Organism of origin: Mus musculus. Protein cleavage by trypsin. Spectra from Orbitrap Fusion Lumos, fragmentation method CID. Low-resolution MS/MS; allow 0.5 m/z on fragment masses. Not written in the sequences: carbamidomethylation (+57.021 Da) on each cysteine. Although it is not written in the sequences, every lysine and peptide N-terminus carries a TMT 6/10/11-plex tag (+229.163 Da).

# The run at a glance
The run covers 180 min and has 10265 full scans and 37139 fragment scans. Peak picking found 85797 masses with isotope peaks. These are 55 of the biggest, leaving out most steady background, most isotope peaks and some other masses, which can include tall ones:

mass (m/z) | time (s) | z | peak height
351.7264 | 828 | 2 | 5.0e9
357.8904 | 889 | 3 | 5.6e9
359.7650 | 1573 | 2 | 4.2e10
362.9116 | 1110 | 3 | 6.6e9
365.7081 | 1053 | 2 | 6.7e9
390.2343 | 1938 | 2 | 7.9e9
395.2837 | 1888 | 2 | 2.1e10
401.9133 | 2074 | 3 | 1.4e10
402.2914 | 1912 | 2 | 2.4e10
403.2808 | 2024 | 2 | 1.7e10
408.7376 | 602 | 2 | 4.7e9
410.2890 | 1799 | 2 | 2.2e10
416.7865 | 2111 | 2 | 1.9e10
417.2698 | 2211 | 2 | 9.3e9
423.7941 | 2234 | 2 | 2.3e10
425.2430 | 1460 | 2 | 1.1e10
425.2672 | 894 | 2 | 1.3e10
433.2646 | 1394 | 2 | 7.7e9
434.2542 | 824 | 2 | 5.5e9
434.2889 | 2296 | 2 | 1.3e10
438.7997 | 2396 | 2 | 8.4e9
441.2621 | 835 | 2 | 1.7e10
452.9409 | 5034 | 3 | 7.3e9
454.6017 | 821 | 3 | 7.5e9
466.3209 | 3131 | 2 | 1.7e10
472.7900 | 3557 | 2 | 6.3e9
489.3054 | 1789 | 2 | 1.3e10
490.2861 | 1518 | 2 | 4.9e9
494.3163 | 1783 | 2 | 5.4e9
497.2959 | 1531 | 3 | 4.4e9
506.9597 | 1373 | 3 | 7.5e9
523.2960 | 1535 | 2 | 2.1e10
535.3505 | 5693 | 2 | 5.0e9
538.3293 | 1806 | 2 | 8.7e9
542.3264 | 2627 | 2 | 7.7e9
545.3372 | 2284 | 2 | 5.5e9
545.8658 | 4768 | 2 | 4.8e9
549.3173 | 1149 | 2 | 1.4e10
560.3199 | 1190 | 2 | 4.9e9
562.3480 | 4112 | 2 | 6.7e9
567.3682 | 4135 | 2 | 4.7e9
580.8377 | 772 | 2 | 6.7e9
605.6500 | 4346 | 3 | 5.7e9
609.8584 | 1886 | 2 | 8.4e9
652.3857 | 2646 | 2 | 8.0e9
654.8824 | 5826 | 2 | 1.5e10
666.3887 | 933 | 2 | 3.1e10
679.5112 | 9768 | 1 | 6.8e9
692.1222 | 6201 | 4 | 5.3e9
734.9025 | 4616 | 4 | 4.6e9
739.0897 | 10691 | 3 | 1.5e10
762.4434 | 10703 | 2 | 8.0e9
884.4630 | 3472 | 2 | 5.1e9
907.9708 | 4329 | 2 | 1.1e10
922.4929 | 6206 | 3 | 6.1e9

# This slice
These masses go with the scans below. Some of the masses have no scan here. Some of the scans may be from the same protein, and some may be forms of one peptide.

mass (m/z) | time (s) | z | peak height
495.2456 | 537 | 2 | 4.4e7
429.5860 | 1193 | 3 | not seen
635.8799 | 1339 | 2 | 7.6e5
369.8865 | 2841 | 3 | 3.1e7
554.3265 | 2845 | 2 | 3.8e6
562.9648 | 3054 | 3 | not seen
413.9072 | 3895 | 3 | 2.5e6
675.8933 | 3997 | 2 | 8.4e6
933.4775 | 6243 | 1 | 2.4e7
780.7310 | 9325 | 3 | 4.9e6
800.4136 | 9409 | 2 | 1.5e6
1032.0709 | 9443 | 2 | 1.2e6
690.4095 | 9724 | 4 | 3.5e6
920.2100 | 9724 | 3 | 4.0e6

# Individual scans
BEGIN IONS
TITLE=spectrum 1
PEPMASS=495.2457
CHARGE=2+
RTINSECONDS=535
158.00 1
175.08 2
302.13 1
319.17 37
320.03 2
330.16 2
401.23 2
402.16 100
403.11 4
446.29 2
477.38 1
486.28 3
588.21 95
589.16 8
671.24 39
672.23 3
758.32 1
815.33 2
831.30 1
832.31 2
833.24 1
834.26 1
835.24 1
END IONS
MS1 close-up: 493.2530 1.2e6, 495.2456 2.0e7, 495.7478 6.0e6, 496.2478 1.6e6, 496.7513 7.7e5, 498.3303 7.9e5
Likeliest peptide: GDPGDSGR
P(correct): 98%
Other contenders: n/a
Protein: Collagen alpha-3(VI) chain (Col6a3, E9PWQ3)
Explained peaks:
175.08 y1
319.17 y3
402.16 b2
403.11 b2 13C
486.28 prec-H2O++
588.21 y6
589.16 y6 13C
671.24 b5
672.23 b5 13C
758.32 b6
815.33 b7

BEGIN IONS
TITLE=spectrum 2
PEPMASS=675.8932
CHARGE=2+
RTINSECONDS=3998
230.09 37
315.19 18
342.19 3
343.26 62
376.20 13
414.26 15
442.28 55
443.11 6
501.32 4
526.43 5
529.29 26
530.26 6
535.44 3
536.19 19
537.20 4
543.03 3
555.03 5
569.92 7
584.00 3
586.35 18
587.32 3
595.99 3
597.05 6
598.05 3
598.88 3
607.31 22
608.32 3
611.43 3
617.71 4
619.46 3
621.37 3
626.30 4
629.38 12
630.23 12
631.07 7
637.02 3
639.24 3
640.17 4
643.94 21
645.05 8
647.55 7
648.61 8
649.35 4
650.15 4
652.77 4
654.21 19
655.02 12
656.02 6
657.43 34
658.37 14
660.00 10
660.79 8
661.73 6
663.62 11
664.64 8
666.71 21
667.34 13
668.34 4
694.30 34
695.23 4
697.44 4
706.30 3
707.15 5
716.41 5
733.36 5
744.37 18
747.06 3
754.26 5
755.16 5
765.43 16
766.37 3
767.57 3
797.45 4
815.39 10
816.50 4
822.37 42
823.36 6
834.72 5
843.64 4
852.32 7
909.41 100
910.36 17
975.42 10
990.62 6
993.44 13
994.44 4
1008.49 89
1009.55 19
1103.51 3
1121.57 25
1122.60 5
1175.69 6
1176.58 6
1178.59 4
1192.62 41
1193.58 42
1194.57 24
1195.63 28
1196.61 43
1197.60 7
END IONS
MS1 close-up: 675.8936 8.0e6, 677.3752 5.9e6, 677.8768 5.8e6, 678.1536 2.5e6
Likeliest peptide: LVSGASACK
P(correct): 99%
Other contenders: n/a
Protein: Protein Hook homolog 1 (Hook1, Q8BIL5)
Explained peaks:
315.19 a1
343.26 b1
376.20 y1
414.26 a2
442.28 b2
443.11 b2 13C
501.32 a3
529.29 b3
530.26 b3 13C
536.19 y2
537.20 y2 13C
586.35 b4
587.32 b4 13C
607.31 y3
608.32 y3 13C
629.38 a5
657.43 b5
658.37 b5 13C
666.71 prec-H2O++
694.30 y4
695.23 y4 13C
716.41 a6
744.37 b6
765.43 y5
766.37 y5 13C
797.45 b7-H2O
815.39 b7
816.50 b7 13C
822.37 y6
823.36 y6 13C
909.41 y7
910.36 y7 13C
975.42 b8
1008.49 y8
1009.55 y8 13C

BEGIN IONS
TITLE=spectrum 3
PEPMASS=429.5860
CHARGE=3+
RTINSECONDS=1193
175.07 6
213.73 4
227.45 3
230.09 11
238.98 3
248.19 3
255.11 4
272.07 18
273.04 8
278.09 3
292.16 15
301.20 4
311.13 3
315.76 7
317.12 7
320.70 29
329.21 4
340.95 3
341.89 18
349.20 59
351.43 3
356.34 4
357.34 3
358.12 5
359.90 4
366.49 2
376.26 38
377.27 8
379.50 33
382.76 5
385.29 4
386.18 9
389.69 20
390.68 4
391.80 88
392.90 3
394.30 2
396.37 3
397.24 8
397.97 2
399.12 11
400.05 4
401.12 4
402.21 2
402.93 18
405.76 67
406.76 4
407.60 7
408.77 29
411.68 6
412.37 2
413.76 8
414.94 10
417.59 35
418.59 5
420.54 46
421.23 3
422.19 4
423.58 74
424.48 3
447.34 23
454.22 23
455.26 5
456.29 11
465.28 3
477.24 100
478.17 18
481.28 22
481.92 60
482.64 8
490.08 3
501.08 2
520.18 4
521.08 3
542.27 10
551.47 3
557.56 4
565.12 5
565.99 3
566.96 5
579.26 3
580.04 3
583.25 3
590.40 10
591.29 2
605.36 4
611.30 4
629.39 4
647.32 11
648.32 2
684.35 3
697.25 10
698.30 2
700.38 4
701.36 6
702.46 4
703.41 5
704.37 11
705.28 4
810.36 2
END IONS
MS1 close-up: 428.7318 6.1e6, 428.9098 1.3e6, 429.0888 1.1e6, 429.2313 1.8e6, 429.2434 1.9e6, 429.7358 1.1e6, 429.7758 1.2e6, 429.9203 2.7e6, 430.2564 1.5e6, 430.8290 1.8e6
Likeliest peptide: SHEGGITK
P(correct): 85%
Other contenders: DHTVQTK - 10%
The evidence is split between these peptides.
Explained peaks (top candidate):
292.16 b3++
317.12 b1
320.70 b4++
349.20 b5++
376.26 y1
377.27 y1 13C
405.76 b6++
417.59 y6++
423.58 prec-H2O+++
447.34 b7-H2O++
454.22 b2
455.26 b2 13C
456.29 b7++
477.24 y2
478.17 y2 13C
583.25 b3
590.40 y3
591.29 y3 13C
647.32 y4
648.32 y4 13C
697.25 b5
698.30 b5 13C
704.37 y5
705.28 y5 13C
810.36 b6

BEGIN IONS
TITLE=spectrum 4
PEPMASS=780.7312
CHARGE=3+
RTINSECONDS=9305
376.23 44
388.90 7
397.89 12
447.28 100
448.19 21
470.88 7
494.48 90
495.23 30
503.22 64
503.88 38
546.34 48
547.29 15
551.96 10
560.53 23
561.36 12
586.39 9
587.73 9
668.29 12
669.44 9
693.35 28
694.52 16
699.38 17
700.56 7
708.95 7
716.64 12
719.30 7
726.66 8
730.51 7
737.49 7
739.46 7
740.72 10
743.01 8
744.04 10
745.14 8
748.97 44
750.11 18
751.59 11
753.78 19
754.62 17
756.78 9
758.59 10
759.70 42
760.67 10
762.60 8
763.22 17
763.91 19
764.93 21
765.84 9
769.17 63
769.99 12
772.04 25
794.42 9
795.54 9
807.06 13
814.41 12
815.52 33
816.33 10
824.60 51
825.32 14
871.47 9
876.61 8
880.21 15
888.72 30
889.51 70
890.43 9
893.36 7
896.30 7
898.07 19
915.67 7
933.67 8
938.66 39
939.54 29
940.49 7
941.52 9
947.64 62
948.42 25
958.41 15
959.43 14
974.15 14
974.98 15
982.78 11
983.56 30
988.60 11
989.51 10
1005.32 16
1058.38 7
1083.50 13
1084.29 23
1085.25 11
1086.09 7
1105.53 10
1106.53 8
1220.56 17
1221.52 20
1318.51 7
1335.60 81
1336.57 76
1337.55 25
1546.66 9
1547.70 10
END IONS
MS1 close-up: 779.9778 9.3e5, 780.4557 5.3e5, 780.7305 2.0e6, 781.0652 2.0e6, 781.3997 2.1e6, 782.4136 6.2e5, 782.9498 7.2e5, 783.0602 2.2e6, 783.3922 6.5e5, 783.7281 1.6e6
Likeliest peptide: LDQLDGSFDDPNTM[+15.9949]VAK
P(correct): 99%
Other contenders: n/a
Protein: Protein Hook homolog 1 (Hook1, Q8BIL5)
Explained peaks:
376.23 y1
397.89 y5++
447.28 y2
448.19 y2 13C
503.22 y7++
546.34 y3
547.29 y3 13C
586.39 b3
668.29 b10++
693.35 y4
694.52 y4 13C
699.38 b4
700.56 b4 13C
763.91 y12++
764.93 b12-H2O++
794.42 y5
814.41 b5
815.52 b13-H2O++
824.60 b13++
871.47 b6
898.07 b14++
938.66 b15-H2O++
947.64 b15++
958.41 b7
974.15 b16-H2O++
1105.53 b8
1106.53 b8 13C
1220.56 b9
1318.51 b10-NH3
1335.60 b10
1336.57 b10 13C
1546.66 b12
1547.70 b12 13C

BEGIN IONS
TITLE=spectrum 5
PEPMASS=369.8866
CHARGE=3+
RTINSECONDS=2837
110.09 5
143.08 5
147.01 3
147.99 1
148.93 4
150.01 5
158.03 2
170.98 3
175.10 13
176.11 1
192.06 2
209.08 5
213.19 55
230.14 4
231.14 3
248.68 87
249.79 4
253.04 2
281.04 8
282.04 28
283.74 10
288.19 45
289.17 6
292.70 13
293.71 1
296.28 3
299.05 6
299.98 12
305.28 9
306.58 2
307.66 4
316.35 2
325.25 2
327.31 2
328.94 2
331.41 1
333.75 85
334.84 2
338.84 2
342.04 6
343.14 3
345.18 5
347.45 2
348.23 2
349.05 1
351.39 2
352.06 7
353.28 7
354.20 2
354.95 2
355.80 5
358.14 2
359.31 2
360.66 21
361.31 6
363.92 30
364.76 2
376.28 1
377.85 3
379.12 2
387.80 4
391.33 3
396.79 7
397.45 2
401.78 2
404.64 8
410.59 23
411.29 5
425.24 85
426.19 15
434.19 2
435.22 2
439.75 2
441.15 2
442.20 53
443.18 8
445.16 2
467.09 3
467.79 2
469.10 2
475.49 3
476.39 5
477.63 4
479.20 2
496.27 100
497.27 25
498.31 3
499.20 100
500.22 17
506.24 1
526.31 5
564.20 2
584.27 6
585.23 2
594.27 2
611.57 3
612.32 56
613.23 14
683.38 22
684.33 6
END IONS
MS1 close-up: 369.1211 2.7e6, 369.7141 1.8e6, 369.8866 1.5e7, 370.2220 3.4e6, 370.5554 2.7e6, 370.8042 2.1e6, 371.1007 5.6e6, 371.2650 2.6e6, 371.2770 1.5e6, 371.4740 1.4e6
Likeliest peptide: PDGIAHIR
P(correct): 99%
Other contenders: n/a
Protein: Collagen alpha-3(VI) chain (Col6a3, E9PWQ3)
Explained peaks:
110.09 imm H
175.10 y1
213.19 y3++
248.68 y4++
288.19 y2
305.28 y5++
333.75 y6++
363.92 prec-H2O+++
410.59 b6++
425.24 y3
426.19 y3 13C
442.20 b2
443.18 b2 13C
496.27 y4
497.27 y4 13C
499.20 b3
500.22 b3 13C
612.32 b4
613.23 b4 13C
683.38 b5
684.33 b5 13C

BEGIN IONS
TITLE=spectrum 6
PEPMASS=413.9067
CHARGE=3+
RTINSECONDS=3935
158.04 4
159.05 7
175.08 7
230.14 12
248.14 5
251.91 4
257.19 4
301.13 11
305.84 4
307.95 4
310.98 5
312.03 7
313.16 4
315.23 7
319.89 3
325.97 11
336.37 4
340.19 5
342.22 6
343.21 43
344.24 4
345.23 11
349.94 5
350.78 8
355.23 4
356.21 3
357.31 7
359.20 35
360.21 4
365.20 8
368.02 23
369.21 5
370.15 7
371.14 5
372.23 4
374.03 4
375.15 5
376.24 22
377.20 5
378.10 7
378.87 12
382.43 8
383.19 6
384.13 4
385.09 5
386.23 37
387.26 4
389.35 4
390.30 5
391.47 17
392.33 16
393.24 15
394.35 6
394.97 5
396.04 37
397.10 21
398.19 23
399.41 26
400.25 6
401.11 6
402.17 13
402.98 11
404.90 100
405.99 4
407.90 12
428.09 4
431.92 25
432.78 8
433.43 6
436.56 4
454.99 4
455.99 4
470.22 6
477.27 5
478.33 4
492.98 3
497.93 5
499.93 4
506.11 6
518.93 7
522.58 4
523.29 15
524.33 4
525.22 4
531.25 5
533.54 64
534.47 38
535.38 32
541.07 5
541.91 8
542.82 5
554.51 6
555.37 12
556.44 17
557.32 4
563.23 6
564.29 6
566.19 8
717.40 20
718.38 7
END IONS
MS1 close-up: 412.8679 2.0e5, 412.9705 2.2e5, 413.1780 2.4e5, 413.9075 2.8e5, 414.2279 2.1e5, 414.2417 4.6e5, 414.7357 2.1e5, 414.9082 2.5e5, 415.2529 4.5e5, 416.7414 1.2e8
Likeliest peptide: unknown

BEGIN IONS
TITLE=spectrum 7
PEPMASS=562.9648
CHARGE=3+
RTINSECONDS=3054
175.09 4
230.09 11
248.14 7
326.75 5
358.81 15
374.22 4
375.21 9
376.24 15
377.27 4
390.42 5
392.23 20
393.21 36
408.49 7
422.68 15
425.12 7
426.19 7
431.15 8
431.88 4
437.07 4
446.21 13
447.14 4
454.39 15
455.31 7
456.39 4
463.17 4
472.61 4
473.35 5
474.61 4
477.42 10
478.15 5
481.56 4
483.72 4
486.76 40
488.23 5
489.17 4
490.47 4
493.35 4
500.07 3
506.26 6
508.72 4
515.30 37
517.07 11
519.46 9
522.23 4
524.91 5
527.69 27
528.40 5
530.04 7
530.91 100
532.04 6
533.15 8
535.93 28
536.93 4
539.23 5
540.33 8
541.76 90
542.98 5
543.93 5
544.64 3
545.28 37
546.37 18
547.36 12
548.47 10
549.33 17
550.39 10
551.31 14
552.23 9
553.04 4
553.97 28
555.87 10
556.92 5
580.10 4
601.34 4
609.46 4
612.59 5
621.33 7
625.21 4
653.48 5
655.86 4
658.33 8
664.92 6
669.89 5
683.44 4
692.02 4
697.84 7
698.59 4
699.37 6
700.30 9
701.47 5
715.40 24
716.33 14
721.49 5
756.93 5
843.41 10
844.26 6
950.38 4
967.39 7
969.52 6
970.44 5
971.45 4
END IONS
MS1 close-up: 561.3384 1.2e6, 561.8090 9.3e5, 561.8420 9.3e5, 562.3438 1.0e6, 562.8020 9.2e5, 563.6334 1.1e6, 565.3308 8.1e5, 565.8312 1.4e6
Likeliest peptide: SHM[+15.9949]DQQGVISAIR
P(correct): 95%
Other contenders: n/a
Protein: Collagen alpha-3(VI) chain (Col6a3, E9PWQ3)
Explained peaks:
175.09 y1
422.68 b5++ or y8++
446.21 y4
447.14 y4 13C
486.76 b6++ or y9++
515.30 b7++
555.87 b8-H2O++
601.34 b3
658.33 y6
700.30 b11++
715.40 y7
843.41 y8

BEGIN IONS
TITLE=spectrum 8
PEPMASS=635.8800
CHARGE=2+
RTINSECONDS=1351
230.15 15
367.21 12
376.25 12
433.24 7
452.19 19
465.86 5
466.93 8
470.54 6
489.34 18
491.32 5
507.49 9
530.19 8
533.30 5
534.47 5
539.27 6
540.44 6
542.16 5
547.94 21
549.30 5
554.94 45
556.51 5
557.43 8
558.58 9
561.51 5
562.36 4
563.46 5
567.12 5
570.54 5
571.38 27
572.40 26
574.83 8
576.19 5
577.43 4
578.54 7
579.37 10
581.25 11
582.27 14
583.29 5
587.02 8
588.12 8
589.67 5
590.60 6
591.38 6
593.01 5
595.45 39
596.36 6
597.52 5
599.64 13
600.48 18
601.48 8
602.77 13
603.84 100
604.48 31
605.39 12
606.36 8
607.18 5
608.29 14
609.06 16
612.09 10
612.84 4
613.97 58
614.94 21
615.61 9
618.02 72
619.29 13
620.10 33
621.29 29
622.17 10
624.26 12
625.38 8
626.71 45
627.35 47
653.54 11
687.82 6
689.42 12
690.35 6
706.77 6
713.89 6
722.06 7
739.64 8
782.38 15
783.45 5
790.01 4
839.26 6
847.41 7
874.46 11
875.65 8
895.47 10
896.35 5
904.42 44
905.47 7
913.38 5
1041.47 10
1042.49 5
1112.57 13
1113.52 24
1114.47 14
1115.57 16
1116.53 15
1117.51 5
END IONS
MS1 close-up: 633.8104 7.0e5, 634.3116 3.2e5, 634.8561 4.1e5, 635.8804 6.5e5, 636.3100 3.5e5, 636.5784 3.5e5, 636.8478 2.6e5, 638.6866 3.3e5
Likeliest peptide: HGGTAELK
P(correct): 99%
Other contenders: n/a
Protein: Semaphorin-4D (Sema4d, O09126)
Explained peaks:
367.21 b1
376.25 y1
489.34 y2
582.27 b4
583.29 b4 13C
618.02 y3
626.71 prec-H2O++
689.42 y4
690.35 y4 13C
782.38 b6
783.45 b6 13C
847.41 y6
895.47 b7
896.35 b7 13C
904.42 y7
905.47 y7 13C

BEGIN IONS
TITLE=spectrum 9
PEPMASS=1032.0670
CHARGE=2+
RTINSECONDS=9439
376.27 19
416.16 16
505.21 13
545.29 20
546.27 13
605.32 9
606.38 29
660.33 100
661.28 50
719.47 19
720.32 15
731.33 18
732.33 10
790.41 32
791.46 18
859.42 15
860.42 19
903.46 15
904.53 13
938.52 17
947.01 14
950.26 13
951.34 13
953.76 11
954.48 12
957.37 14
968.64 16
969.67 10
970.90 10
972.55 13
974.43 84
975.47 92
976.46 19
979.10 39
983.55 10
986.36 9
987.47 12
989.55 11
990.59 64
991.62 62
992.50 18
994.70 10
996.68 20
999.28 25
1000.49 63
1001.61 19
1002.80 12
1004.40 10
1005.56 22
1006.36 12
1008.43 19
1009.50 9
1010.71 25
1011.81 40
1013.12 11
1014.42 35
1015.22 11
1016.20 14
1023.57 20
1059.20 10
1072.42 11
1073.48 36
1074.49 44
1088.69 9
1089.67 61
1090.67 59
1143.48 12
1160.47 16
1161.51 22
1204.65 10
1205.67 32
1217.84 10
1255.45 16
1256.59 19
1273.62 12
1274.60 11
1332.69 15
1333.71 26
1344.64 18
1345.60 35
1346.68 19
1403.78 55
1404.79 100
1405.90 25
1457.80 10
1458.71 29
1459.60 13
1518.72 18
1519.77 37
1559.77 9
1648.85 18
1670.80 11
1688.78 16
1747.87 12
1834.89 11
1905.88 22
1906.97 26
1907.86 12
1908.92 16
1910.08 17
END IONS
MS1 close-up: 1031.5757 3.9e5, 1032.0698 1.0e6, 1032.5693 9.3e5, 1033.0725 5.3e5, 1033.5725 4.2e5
Likeliest peptide: SVEDAQDVSLALTQ[+0.9840]K
P(correct): 95%
Other contenders: n/a
Protein: Collagen alpha-3(VI) chain (Col6a3, E9PWQ3)
Explained peaks:
376.27 y1
416.16 b2
505.21 y2
545.29 b3
606.38 y3
660.33 b4
661.28 b4 13C
719.47 y4
731.33 b5
732.33 b5 13C
790.41 y5
791.46 y5 13C
859.42 b6
903.46 y6
957.37 b7-NH3
972.55 y7-H2O
974.43 b7
990.59 y7
1073.48 b8
1089.67 y8
1143.48 b9-NH3
1160.47 b9
1204.65 y9
1256.59 b10-NH3
1273.62 b10
1274.60 b10 13C
1332.69 y10
1344.64 b11
1403.78 y11
1457.80 b12
1518.72 y12
1670.80 b14-NH3

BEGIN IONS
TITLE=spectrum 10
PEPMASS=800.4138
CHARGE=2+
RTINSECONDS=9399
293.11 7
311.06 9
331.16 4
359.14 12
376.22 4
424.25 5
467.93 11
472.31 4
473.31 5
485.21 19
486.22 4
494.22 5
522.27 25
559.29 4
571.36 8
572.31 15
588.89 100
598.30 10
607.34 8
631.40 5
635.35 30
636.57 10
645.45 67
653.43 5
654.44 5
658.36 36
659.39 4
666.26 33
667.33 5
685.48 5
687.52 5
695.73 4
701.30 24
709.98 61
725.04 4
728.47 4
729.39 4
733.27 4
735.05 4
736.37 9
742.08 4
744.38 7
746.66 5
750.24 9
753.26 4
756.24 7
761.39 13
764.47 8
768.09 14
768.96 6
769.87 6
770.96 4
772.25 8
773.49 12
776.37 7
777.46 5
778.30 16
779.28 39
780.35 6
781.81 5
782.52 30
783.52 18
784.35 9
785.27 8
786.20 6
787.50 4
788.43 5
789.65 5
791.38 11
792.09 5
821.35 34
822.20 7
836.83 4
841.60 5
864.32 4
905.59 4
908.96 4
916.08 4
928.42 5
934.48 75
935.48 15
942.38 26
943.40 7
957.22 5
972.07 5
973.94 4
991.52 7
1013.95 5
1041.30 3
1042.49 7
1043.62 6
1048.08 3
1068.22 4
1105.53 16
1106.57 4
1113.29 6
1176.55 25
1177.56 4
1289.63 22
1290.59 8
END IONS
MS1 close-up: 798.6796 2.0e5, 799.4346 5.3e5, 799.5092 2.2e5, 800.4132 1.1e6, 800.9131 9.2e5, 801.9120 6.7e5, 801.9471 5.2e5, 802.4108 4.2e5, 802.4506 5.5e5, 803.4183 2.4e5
Likeliest peptide: GGSQVYIGNALEY
P(correct): 99%
Other contenders: n/a
Protein: Collagen alpha-3(VI) chain (Col6a3, E9PWQ3)
Explained peaks:
293.11 y2-H2O
311.06 y2
424.25 y3
559.29 b4
658.36 b5
659.39 b5 13C
666.26 y6
667.33 y6 13C
761.39 y7-H2O
779.28 y7
780.35 y7 13C
791.38 prec-H2O++
821.35 b6
822.20 b6 13C
934.48 b7
935.48 b7 13C
942.38 y8
943.40 y8 13C
991.52 b8
1105.53 b9
1106.57 b9 13C
1176.55 b10
1177.56 b10 13C
1289.63 b11
1290.59 b11 13C

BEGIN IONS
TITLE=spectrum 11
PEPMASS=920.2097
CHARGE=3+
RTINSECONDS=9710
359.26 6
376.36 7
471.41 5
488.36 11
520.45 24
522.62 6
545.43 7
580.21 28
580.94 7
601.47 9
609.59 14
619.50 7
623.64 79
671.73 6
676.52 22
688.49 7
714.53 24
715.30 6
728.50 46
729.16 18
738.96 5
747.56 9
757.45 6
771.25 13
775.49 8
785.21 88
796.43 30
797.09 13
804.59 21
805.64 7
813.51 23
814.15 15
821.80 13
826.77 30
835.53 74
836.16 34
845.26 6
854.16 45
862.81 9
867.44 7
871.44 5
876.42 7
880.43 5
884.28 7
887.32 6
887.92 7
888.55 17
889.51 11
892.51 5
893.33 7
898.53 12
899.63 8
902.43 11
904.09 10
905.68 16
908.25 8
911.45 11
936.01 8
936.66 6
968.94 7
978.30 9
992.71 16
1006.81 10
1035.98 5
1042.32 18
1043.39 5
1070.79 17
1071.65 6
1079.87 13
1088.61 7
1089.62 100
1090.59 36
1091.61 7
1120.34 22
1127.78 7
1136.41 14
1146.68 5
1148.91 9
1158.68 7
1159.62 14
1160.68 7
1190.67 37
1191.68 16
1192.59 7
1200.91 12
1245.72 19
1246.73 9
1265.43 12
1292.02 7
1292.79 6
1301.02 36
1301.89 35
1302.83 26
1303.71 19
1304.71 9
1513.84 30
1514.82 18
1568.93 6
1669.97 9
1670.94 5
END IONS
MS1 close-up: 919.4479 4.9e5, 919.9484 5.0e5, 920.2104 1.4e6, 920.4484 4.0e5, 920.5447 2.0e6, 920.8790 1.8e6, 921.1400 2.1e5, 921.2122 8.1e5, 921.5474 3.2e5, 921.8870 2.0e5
Likeliest peptide: EELSSLKPILTPSTGAGVGSK
P(correct): 99%
Other contenders: n/a
Protein: Collagen alpha-3(VI) chain (Col6a3, E9PWQ3)
Explained peaks:
376.36 y1
488.36 b2
520.45 y3
545.43 y10++
601.47 b3 or y4-H2O
619.50 y4
623.64 b7++
676.52 y5
688.49 b4
728.50 b9++
747.56 y6
775.49 b5
785.21 b10++
804.59 y7
805.64 y7 13C
826.77 b11-H2O++
835.53 b11++
884.28 b12++
888.55 b6 or y8-NH3
905.68 y8
936.01 y15++
978.30 b14++
992.71 y16++ or y9
1006.81 b15++
1042.32 b16++
1070.79 b17++ or y18-H2O++
1079.87 y18++
1089.62 y10
1090.59 y10 13C
1120.34 b18++
1136.41 y19++
1148.91 b19++
1190.67 y11
1191.68 y11 13C
1200.91 y20++
1245.72 b7
1246.73 b7 13C
1513.84 y14
1514.82 y14 13C
1568.93 b10
1669.97 b11
1670.94 b11 13C

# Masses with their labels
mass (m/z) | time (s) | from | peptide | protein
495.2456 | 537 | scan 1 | GDPGDSGR | Col6a3
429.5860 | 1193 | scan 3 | SHEGGITK | -
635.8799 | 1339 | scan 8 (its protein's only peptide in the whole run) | HGGTAELK | Sema4d (rests on one peptide)
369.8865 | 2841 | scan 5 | PDGIAHIR | Col6a3
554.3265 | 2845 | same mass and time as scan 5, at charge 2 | PDGIAHIR | Col6a3
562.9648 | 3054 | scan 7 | SHM[+15.9949]DQQGVISAIR | Col6a3
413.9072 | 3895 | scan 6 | unassigned | -
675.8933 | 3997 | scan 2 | LVSGASACK | Hook1
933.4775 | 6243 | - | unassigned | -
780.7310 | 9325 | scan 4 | LDQLDGSFDDPNTM[+15.9949]VAK | Hook1
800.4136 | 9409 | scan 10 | GGSQVYIGNALEY | Col6a3
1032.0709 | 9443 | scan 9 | SVEDAQDVSLALTQ[+0.9840]K | Col6a3
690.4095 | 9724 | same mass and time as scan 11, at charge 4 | EELSSLKPILTPSTGAGVGSK | Col6a3
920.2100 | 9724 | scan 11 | EELSSLKPILTPSTGAGVGSK | Col6a3

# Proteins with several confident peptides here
- Scans 1, 5, 7, 9, 10 and 11: 6 peptides of Collagen alpha-3(VI) chain (Col6a3, E9PWQ3). These scans cover residues 1081-1093, 1208-1228, 1303-1315, 1446-1453, 1752-1766 and 2152-2159 of its 3284 residues.
- Scans 2 and 4: 2 peptides of Protein Hook homolog 1 (Hook1, Q8BIL5). These scans cover residues 229-245 and 685-693 of its 728 residues.